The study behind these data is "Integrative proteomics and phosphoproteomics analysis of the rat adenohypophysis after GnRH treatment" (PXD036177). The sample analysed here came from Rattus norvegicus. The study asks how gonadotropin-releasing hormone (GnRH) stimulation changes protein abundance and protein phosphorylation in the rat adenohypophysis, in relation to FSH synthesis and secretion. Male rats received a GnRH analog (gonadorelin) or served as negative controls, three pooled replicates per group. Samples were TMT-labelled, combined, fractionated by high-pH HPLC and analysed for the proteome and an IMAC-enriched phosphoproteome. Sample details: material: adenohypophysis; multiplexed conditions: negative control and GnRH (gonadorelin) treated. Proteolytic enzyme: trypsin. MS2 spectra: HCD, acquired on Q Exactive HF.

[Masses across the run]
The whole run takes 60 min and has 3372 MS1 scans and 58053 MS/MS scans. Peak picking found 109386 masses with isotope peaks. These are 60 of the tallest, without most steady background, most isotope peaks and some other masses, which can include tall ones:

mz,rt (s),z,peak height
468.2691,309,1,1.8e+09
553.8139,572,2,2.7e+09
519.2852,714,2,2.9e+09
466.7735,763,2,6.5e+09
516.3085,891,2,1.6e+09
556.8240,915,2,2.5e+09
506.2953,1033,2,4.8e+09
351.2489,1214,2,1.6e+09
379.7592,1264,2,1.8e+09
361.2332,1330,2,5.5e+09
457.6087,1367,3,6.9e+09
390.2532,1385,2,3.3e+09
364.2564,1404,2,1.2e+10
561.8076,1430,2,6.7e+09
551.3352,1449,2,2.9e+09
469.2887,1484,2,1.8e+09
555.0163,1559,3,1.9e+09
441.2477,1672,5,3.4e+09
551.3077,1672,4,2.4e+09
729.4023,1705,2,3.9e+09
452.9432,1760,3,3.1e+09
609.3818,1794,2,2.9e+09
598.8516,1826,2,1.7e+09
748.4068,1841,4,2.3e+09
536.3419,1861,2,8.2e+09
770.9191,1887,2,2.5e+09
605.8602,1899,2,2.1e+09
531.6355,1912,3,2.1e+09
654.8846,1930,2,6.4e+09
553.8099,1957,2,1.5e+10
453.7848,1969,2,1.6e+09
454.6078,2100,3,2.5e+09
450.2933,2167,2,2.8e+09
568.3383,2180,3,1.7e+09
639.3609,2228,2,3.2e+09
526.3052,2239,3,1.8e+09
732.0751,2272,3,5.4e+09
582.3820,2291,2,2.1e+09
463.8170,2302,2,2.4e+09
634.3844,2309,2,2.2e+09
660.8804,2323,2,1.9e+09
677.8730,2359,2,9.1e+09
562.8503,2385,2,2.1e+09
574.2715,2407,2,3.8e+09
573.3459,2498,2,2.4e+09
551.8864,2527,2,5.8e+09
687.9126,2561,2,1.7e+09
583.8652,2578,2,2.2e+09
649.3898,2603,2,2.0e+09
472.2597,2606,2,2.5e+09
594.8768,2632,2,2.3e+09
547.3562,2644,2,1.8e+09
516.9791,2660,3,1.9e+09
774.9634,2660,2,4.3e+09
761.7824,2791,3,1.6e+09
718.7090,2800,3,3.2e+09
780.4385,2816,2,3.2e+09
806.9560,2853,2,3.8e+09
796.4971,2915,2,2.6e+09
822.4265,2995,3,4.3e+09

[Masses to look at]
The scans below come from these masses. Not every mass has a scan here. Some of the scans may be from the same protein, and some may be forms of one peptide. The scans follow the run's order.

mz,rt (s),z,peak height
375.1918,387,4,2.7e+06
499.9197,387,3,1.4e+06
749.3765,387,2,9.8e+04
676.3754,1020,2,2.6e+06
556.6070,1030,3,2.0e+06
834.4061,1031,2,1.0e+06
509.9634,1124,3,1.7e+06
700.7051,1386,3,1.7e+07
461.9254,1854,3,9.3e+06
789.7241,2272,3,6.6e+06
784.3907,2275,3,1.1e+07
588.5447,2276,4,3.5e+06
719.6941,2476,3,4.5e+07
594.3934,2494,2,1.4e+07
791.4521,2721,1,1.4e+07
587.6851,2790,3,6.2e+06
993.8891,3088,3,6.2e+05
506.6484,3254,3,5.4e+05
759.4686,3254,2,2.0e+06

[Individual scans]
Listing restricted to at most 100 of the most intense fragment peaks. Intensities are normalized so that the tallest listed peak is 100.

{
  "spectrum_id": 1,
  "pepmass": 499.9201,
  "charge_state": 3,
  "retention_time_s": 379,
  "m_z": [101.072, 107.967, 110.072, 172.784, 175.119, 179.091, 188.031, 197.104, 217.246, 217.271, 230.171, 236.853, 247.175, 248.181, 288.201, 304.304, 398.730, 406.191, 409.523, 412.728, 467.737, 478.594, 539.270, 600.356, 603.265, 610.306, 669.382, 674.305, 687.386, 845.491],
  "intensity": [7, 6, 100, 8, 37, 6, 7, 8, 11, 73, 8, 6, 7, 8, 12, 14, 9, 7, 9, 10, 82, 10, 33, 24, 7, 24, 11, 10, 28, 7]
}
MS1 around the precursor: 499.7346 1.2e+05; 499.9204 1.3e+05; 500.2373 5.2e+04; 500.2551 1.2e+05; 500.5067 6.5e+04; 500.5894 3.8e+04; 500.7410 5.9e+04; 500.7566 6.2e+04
Annotated peaks:
175.119  y1 +R
603.265  y5
674.305  y6 +A
600.356  b4
687.386  b5 +S
412.728  b6 2+ +H
539.270  y5-CH4SO
610.306  y6-CH4SO
669.382  b5-H2O
110.072  Imm-H
230.171  intact tag
Putative peptide: [TMT6plex]-EAAVSHAGSM[Oxidation]HR
ID confidence: probable

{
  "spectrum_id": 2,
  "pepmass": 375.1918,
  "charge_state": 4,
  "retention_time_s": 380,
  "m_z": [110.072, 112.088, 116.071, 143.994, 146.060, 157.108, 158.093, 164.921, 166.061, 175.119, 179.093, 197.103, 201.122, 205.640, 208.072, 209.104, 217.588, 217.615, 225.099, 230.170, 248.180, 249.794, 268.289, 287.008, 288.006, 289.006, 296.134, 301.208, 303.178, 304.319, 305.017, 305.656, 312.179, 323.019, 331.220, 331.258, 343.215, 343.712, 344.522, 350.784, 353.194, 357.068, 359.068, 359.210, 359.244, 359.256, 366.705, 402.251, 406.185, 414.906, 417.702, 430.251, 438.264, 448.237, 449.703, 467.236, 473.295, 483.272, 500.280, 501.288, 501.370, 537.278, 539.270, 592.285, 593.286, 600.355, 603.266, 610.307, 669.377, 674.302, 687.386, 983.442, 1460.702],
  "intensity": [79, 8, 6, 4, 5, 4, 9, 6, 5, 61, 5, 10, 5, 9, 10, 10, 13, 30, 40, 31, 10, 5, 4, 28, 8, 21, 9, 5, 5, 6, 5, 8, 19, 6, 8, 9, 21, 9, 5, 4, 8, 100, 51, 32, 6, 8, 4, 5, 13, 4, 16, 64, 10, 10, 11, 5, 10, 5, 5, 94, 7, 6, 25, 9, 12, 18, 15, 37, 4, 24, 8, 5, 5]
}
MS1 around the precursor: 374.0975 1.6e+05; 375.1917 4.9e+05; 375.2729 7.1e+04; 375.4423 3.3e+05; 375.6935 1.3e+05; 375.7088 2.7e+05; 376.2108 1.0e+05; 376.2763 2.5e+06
Same neutral mass as scan 1, in a different charge state and at about the same time. Recurring here: that scan's b4, b5, y1, y5 and y6.
Annotated peaks:
175.119  y1 +R
312.179  y2 +H
603.266  y5 +GSM[Oxidation]
674.302  y6 +A
406.185  y7 2+ +H
449.703  y8 2+ +S
359.210  b1 +[TMT6plex]-E
430.251  b2 +A
501.288  b3 +A
600.355  b4 +V
687.386  b5 +S
157.108  y1-H2O
158.093  y1-NH3
539.270  y5-CH4SO
610.307  y6-CH4SO
417.702  y8-CH4SO 2+
483.272  b3-H2O
669.377  b5-H2O
331.220  a1
402.251  a2
473.295  a3
197.103  int(SH-CO)
209.104  int(HA)
225.099  int(SH)
296.134  int(SHA)
110.072  Imm-H
112.088  Imm-R-NH3
230.170  intact tag
Putative peptide: [TMT6plex]-EAAVSHAGSM[Oxidation]HR
ID confidence: confident

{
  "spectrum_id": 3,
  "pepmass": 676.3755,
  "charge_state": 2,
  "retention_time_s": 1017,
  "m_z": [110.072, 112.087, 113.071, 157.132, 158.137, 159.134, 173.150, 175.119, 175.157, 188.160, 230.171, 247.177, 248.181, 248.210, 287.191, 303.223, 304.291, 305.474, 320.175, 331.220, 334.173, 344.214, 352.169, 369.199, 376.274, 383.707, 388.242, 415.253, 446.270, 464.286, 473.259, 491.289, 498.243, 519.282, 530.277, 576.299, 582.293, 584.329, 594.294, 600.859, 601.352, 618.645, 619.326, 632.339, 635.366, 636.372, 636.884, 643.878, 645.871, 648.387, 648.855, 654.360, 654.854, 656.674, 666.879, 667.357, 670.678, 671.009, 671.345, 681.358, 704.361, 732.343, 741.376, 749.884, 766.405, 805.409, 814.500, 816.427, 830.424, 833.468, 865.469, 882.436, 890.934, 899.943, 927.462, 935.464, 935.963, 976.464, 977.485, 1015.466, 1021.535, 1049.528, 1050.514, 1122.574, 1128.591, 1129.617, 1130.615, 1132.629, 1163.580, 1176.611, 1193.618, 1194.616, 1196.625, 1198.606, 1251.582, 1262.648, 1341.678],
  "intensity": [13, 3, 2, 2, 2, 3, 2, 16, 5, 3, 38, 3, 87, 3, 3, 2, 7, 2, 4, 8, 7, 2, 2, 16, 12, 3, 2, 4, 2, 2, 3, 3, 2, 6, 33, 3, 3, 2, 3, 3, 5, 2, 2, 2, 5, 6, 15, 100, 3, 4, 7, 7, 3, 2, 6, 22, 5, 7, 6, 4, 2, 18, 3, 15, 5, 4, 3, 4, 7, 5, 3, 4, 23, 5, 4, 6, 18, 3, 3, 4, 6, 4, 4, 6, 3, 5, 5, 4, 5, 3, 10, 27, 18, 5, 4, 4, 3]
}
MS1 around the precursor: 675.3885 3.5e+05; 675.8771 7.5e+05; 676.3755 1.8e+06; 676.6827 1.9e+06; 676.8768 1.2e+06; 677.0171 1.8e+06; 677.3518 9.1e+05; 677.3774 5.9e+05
Annotated peaks:
376.274  y1 +K[TMT6plex]
648.387  y4 +TGN
833.468  y7 +GGA
1021.535  y9 +GM
331.220  b1 +[TMT6plex]-T
388.242  b2 +G
519.282  b3 +M
576.299  b4 +G
704.361  b6 +GA
805.409  b7 +T
976.464  b9 +GN
816.427  y7-NH3
303.223  a1
491.289  a3
667.357  precursor-H2O 2+
230.171  intact tag
Putative peptide: [TMT6plex]-TGMGGATGNK[TMT6plex]
ID confidence: probable

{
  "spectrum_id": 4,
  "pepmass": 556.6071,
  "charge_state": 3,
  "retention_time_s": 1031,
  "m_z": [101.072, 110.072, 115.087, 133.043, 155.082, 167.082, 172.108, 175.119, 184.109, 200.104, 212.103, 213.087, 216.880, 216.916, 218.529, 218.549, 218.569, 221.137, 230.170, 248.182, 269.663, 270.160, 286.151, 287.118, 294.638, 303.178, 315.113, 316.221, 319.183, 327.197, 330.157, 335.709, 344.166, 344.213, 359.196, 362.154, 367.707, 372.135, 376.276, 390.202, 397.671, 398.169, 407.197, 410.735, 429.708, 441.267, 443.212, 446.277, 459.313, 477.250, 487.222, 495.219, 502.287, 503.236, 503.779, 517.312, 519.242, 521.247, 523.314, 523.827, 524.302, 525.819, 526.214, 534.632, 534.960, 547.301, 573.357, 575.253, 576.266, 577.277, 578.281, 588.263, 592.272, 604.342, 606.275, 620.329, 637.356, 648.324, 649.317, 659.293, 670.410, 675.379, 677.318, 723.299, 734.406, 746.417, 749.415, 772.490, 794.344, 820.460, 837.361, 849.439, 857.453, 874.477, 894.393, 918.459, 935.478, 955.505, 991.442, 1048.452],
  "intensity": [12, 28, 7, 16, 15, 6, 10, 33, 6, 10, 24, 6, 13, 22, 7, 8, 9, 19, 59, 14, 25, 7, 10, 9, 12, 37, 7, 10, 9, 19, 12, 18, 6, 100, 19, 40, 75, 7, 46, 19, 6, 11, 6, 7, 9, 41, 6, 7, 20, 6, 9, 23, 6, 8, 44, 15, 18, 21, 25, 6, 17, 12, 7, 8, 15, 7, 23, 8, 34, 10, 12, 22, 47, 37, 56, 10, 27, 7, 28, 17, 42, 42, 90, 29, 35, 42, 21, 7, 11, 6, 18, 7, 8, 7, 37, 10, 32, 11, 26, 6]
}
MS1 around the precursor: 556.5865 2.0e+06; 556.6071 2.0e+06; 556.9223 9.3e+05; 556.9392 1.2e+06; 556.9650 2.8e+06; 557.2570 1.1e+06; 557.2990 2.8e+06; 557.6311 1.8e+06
Annotated peaks:
175.119  y1 +R
446.277  y4 +AVT
517.312  y5 +A
604.342  y6 +S
675.379  y7 +A
746.417  y8 +A
874.477  y9 +Q
390.202  b1 +[TMT6plex]-C[Carbamidomethyl]
576.266  b3 +GE
723.299  b4 +M[Oxidation]
794.344  b5 +A
857.453  y9-NH3
101.072  Imm-Q
133.043  Imm-C(cam)
230.170  intact tag
Putative peptide: [TMT6plex]-C[Carbamidomethyl]GEM[Oxidation]AQAASAAVTR
ID confidence: probable
Probably mixed in: [TMT6plex]-NPPPNADPNM[Oxidation]K[TMT6plex]/3 at m/z 556.96, with y1 376.276, b2 441.267, y2 523.314, y3 637.356, y4 734.406, b5 749.415, y5 849.439, b7 935.478

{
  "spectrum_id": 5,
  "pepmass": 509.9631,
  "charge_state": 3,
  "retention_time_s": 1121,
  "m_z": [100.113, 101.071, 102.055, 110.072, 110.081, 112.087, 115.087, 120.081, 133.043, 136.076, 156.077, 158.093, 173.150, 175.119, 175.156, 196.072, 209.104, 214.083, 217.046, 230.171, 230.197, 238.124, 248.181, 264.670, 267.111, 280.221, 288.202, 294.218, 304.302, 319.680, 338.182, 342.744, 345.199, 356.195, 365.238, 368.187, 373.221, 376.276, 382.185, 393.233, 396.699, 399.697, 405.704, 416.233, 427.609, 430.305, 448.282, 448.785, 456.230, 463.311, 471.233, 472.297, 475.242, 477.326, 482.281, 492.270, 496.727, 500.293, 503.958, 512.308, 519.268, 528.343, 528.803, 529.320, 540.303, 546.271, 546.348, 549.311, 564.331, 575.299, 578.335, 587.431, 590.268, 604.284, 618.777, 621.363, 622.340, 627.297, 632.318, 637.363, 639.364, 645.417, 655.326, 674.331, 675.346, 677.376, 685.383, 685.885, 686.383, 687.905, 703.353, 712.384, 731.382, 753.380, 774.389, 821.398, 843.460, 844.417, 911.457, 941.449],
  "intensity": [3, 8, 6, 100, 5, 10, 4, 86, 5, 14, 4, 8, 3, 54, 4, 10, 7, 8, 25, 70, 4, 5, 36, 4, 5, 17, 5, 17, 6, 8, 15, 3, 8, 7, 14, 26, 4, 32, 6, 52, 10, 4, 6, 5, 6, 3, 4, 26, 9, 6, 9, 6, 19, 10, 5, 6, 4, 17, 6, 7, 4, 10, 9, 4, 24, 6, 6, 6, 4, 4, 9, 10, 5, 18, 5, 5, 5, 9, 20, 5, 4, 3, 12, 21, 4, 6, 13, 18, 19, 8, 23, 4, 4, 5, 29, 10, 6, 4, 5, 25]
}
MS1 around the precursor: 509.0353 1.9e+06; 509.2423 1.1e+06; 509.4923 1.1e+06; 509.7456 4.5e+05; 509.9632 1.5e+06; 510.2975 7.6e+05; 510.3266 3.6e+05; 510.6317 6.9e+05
Annotated peaks:
175.119  y1 +R
373.221  y3 +PT
472.297  y4 +V
632.318  y5 +C[Carbamidomethyl]
941.449  y8 +PPD
471.233  y8 2+
587.431  b1 +[TMT6plex]-K[TMT6plex]
294.218  b1 2+
342.744  b2 2+ +P
448.785  b4 2+ +PD
528.803  b5 2+ +C[Carbamidomethyl]
578.335  b6 2+ +V
677.376  b8 2+ +PT
158.093  y1-NH3
356.195  y3-NH3
503.958  precursor-H2O 3+
112.087  Imm-R-NH3
133.043  Imm-C(cam)
230.171  intact tag
Putative peptide: [TMT6plex]-K[TMT6plex]PPDC[Carbamidomethyl]VPTR
ID confidence: confident

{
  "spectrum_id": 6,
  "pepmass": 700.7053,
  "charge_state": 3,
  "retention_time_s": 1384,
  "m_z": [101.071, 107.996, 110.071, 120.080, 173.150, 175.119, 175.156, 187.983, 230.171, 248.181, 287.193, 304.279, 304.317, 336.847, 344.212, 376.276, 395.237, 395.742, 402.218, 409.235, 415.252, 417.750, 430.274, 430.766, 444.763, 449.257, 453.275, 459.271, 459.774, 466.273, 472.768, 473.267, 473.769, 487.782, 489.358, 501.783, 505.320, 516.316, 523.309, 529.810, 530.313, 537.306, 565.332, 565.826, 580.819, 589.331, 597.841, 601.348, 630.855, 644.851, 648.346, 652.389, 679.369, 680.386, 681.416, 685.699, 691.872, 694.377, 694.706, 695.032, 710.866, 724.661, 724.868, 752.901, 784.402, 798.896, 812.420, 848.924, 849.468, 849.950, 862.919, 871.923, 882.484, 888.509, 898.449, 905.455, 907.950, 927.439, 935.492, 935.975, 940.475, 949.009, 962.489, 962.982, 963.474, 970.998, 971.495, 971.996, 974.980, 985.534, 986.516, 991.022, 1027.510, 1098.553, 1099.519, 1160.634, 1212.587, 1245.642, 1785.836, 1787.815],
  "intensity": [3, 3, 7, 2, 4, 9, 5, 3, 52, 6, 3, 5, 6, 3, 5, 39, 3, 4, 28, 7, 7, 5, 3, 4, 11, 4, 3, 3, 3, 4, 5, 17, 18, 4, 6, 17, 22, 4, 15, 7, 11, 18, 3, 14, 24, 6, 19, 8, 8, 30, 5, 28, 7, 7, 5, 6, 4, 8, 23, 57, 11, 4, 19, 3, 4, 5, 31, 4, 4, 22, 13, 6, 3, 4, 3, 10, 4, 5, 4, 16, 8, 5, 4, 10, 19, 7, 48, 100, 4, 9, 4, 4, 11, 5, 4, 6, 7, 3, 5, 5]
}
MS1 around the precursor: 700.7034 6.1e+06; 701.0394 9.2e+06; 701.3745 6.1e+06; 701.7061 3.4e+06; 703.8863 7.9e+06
Annotated peaks:
376.276  y1 +K[TMT6plex]
505.320  y2 +E
652.389  y3 +F
812.420  y4 +C[Carbamidomethyl]
940.475  y5 +Q
1027.510  y6 +S
1098.553  y7 +A
1212.587  y8 +N
849.950  y10 2+ +K[TMT6plex]E
287.193  b1 +[TMT6plex]-G
402.218  b2 +D
888.509  b4 +K[TMT6plex]E
444.763  b4 2+
501.783  b5 2+ +N
537.306  b6 2+ +A
1160.634  b7 +S
580.819  b7 2+
644.851  b8 2+ +Q
724.868  b9 2+ +C[Carbamidomethyl]
862.919  b11 2+ +FE
898.449  y11-H2O 2+
985.534  b5-NH3
694.706  precursor-H2O 3+
695.032  precursor-NH3 3+
601.348  int(K[TMT6plex]EN)
101.071  Imm-Q
120.080  Imm-F
230.171  intact tag
Putative peptide: [TMT6plex]-GDK[TMT6plex]ENASQC[Carbamidomethyl]FEK[TMT6plex]
ID confidence: confident

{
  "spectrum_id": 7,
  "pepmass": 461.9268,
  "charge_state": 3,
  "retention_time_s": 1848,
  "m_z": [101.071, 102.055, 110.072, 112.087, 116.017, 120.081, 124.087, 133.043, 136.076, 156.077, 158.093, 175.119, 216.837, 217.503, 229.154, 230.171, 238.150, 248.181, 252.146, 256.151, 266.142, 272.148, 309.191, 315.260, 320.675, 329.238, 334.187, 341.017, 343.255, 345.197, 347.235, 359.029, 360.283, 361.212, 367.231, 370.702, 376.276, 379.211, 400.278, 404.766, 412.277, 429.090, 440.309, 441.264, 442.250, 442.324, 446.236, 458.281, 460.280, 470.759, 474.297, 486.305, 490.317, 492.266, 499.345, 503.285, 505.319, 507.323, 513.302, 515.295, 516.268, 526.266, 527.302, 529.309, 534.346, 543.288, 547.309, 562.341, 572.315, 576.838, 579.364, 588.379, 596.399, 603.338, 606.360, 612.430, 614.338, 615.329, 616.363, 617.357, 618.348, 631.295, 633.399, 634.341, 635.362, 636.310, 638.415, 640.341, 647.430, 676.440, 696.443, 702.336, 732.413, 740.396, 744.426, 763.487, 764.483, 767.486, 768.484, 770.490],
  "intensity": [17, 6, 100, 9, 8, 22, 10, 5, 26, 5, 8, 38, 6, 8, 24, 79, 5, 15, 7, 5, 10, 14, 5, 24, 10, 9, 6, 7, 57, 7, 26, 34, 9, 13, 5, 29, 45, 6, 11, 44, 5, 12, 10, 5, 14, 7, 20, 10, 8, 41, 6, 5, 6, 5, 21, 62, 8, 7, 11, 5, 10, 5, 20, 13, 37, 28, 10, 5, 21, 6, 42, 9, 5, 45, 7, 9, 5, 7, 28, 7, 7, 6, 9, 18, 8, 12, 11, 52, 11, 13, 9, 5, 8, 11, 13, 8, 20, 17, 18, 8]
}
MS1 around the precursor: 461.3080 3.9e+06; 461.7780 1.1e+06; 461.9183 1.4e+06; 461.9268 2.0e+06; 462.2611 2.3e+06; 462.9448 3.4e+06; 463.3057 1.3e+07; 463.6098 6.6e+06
Annotated peaks:
175.119  y1 +R
446.236  y4 +PSS
543.288  y5 +P
272.148  y5 2+
640.341  y6 +P
320.675  y6 2+
343.255  b1 +[TMT6plex]-I
503.285  b2 +C[Carbamidomethyl]
744.426  b4 +LQ
158.093  y1-NH3
526.266  y5-NH3
315.260  a1
588.379  a3
101.071  Imm-Q
112.087  Imm-R-NH3
133.043  Imm-C(cam)
230.171  intact tag
Putative peptide: [TMT6plex]-IC[Carbamidomethyl]LQPPPSSR
ID confidence: confident

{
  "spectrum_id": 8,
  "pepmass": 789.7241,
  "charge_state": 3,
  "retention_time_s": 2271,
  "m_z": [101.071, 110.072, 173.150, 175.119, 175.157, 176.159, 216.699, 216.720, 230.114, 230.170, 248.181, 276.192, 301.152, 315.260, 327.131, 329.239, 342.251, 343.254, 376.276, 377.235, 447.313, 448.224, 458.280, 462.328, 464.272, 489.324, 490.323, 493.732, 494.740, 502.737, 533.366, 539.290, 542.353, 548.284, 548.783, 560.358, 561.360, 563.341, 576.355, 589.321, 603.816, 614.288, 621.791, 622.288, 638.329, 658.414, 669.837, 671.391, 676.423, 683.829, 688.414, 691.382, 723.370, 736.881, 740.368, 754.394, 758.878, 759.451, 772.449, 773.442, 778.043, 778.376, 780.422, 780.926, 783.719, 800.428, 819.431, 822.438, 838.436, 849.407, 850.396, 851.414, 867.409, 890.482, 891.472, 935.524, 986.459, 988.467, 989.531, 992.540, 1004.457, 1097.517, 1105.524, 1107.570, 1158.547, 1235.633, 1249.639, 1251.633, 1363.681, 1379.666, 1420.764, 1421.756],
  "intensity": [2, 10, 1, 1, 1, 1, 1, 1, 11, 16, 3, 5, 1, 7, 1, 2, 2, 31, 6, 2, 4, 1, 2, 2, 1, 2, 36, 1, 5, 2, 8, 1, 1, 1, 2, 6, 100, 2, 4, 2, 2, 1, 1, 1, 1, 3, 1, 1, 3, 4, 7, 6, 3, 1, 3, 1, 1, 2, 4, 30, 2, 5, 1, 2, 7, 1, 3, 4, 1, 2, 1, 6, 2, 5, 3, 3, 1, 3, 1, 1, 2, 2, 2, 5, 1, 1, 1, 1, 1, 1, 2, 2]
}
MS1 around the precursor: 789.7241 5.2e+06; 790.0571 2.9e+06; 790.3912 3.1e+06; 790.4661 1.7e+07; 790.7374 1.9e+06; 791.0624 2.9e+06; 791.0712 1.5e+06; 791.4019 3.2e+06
Annotated peaks:
376.276  y1 +K[TMT6plex]
447.313  y2 +A
576.355  y3 +E
691.382  y4 +D
851.414  y5 +C[Carbamidomethyl]
1004.457  y6 +H[Oxidation]
502.737  y6 2+
377.235  b1 +[TMT6plex]-F
464.272  b2 +S
563.341  b3 +V
723.370  b4 +C[Carbamidomethyl]
822.438  b5 +V
935.524  b6 +L
992.540  b7 +G
1107.570  b8 +D
1235.633  b9 +Q
1363.681  b10 +Q
758.878  b11 2+ +H[Oxidation]
986.459  y6-H2O
493.732  y6-H2O 2+
621.791  y8-H2O 2+
622.288  y8-NH3 2+
783.719  precursor-H2O 3+
101.071  Imm-Q
110.072  Imm-H
230.170  intact tag
Putative peptide: [TMT6plex]-FSVC[Carbamidomethyl]VLGDQQH[Oxidation]C[Carbamidomethyl]DEAK[TMT6plex]
ID confidence: likely

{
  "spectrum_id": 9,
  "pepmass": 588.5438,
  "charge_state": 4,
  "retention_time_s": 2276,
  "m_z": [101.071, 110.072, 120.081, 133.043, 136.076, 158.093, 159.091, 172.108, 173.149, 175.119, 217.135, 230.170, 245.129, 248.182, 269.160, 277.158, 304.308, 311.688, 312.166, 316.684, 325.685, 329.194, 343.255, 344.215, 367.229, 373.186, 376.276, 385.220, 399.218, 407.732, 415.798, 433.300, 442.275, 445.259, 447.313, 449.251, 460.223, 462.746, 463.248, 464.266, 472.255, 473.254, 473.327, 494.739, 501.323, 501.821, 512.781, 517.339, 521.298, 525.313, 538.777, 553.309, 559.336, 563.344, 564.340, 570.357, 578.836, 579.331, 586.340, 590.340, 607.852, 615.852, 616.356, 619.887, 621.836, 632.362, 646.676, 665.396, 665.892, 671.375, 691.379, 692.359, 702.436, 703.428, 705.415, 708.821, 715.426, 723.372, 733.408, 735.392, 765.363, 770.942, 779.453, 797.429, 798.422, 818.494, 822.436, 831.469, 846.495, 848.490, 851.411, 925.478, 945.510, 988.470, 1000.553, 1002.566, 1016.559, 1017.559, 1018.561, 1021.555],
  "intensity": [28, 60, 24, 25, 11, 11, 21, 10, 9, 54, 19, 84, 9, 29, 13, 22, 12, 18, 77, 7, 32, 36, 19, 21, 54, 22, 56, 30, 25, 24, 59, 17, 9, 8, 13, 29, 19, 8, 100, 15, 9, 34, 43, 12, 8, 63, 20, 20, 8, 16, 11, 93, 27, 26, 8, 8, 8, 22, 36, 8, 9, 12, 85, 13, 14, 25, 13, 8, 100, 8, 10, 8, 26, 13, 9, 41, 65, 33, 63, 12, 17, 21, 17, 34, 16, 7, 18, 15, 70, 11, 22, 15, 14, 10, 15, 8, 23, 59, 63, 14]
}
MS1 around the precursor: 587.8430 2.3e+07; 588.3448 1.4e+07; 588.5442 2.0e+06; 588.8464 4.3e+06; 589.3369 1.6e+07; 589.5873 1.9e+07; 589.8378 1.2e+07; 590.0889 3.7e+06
Annotated peaks:
376.276  y1 +K[TMT6plex]
447.313  y2 +A
691.379  y4 +DE
851.411  y5 +C[Carbamidomethyl]
988.470  y6 +H
494.739  y6 2+
708.821  y10 2+
765.363  y11 2+ +L
464.266  b2 +[TMT6plex]-FS
563.344  b3 +V
723.372  b4 +C[Carbamidomethyl]
822.436  b5 +V
101.071  Imm-Q
110.072  Imm-H
120.081  Imm-F
133.043  Imm-C(cam)
230.170  intact tag
Putative peptide: [TMT6plex]-FSVC[Carbamidomethyl]VLGDQQHC[Carbamidomethyl]DEAK[TMT6plex]
ID confidence: probable

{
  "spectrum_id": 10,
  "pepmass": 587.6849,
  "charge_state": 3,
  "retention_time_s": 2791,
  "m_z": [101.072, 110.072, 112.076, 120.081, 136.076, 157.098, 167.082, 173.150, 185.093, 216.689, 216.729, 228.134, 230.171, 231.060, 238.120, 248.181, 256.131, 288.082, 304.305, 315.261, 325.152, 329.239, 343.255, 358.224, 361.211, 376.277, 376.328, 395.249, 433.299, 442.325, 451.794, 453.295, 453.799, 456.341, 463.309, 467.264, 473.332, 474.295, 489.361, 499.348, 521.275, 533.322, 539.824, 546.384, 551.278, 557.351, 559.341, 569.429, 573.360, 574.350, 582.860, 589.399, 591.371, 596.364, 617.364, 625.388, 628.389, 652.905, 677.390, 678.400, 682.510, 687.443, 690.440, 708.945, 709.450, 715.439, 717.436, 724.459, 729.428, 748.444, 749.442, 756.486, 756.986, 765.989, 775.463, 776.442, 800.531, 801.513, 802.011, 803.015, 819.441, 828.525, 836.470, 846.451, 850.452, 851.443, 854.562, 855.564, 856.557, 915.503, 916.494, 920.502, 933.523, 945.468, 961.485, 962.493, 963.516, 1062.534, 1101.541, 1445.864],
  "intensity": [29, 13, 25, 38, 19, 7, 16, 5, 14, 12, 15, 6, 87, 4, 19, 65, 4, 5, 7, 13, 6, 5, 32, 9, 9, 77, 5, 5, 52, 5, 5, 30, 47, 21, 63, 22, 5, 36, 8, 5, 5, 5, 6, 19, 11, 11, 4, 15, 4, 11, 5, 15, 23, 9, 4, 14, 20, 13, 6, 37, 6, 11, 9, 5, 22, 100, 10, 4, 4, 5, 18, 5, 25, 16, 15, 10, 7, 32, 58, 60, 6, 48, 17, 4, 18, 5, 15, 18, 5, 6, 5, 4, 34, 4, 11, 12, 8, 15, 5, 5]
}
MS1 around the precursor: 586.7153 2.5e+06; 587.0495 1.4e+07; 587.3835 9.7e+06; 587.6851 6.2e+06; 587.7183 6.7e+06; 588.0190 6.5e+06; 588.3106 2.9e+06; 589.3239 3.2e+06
Annotated peaks:
376.277  y1 +K[TMT6plex]
463.309  y2 +S
591.371  y3 +Q
678.400  y4 +S
749.442  y5 +A
836.470  y6 +S
933.523  y7 +P
467.264  y7 2+
361.211  b1 +[TMT6plex]-M
474.295  b2 +L
715.439  b4 +IQ
828.525  b5 +L
573.360  y3-H2O
819.441  y6-NH3
915.503  y7-H2O
916.494  y7-NH3
687.443  a4
800.531  a5
238.120  int(PSA-H2O)
256.131  int(PSA)
101.072  Imm-Q
230.171  intact tag
Putative peptide: [TMT6plex]-MLIQLPSASQSK[TMT6plex]
ID confidence: confident

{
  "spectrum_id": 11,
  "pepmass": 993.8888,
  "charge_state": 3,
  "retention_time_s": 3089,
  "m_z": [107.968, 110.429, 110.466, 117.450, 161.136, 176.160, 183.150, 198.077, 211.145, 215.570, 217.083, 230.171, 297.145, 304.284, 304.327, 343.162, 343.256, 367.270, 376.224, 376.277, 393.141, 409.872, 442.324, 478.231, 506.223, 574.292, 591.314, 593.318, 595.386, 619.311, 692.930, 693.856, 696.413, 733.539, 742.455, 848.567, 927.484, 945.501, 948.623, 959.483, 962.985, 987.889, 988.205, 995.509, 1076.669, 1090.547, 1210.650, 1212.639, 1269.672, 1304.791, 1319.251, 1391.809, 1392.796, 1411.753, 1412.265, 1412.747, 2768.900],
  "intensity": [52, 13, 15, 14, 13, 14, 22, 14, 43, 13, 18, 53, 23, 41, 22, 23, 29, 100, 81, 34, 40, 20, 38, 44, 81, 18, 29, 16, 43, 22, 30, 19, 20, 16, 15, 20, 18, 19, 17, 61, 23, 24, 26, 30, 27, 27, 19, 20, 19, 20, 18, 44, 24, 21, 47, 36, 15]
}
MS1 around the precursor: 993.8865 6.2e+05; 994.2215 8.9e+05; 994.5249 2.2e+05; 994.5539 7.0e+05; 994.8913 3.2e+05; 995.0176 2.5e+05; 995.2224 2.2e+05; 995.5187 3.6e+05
Annotated peaks:
376.277  y1 +K[TMT6plex]
733.539  y2 +K[TMT6plex]
367.270  y2 2+
848.567  y3 +D
1076.669  y5 +EV
595.386  y6 2+ +I
1304.791  y7 +D
1391.809  y8 +S
696.413  y8 2+
1212.639  y17 2+
1269.672  y18 2+ +N
343.256  b1 +[TMT6plex]-L
442.324  b2 +V
742.455  b4 +NW
1090.547  b7 +SC[Carbamidomethyl]T
987.889  precursor-H2O 3+
988.205  precursor-NH3 3+
230.171  intact tag
Putative peptide: [TMT6plex]-LVNWSC[Carbamidomethyl]TLNSAISDIEVDK[TMT6plex]K[TMT6plex]
ID confidence: confident

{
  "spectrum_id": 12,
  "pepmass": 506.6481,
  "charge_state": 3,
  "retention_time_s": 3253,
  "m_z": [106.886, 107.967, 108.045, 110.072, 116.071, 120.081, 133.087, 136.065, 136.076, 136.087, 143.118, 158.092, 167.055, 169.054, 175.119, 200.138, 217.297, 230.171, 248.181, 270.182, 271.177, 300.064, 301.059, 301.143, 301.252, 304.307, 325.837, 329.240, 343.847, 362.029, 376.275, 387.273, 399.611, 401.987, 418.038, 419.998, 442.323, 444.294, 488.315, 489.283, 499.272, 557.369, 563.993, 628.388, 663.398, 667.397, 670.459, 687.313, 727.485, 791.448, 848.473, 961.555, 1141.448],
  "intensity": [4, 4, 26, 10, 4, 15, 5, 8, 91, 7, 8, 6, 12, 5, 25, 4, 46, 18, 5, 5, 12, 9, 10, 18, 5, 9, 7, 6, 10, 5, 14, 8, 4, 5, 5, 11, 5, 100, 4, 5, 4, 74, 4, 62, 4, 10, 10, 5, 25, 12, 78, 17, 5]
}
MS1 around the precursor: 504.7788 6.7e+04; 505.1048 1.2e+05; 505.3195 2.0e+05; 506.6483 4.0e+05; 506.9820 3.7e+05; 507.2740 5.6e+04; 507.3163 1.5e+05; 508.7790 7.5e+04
Annotated peaks:
175.119  y1 +R
387.273  y3 +VL
444.294  y4 +G
670.459  y6 +LL
727.485  y7 +G
329.240  b1 +[TMT6plex]-V
442.323  b2 +L
628.388  b4 +DA
791.448  b5 +Y
848.473  b6 +G
961.555  b7 +L
158.092  y1-NH3
271.177  y2-NH3
270.182  int(LGV)
136.076  Imm-Y
230.171  intact tag
Putative peptide: [TMT6plex]-VLDAYGLLGVLR
ID confidence: confident

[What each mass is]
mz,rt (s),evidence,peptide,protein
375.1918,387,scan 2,[TMT6plex]-EAAVSHAGSM[Oxidation]HR,Nckap1
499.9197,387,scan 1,[TMT6plex]-EAAVSHAGSM[Oxidation]HR,Nckap1
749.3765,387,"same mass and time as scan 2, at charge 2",[TMT6plex]-EAAVSHAGSM[Oxidation]HR,Nckap1
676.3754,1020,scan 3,[TMT6plex]-TGMGGATGNK[TMT6plex],Synj1
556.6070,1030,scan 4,[TMT6plex]-C[Carbamidomethyl]GEM[Oxidation]AQAASAAVTR,Vars1
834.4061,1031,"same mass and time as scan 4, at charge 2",[TMT6plex]-C[Carbamidomethyl]GEM[Oxidation]AQAASAAVTR,Vars1
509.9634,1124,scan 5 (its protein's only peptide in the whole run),[TMT6plex]-K[TMT6plex]PPDC[Carbamidomethyl]VPTR,Mmachc (rests on one peptide)
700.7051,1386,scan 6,[TMT6plex]-GDK[TMT6plex]ENASQC[Carbamidomethyl]FEK[TMT6plex],Ctr9
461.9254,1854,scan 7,[TMT6plex]-IC[Carbamidomethyl]LQPPPSSR,Vars1
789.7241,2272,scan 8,[TMT6plex]-FSVC[Carbamidomethyl]VLGDQQH[Oxidation]C[Carbamidomethyl]DEAK[TMT6plex] (uncertain),"Rpl10a, if the peptide is right"
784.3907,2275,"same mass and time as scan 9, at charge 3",[TMT6plex]-FSVC[Carbamidomethyl]VLGDQQHC[Carbamidomethyl]DEAK[TMT6plex],Rpl10a
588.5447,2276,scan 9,[TMT6plex]-FSVC[Carbamidomethyl]VLGDQQHC[Carbamidomethyl]DEAK[TMT6plex],Rpl10a
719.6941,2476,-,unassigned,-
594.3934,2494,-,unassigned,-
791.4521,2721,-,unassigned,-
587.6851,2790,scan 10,[TMT6plex]-MLIQLPSASQSK[TMT6plex],Synj1
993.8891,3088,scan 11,[TMT6plex]-LVNWSC[Carbamidomethyl]TLNSAISDIEVDK[TMT6plex]K[TMT6plex],Vars1
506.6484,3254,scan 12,[TMT6plex]-VLDAYGLLGVLR,Synj1
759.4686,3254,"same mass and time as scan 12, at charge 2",[TMT6plex]-VLDAYGLLGVLR,Synj1

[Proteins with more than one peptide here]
- Scans 3, 10 and 12: 3 peptides of Synaptojanin-1 (Synj1, Q62910). These scans cover residues 56-67, 660-669 and 1359-1370 of its 1574 residues.
- Scans 4, 7 and 11: 3 peptides of Valine--tRNA ligase (Vars1, Q04462). These scans cover residues 40-49, 474-493 and 682-695 of its 1264 residues.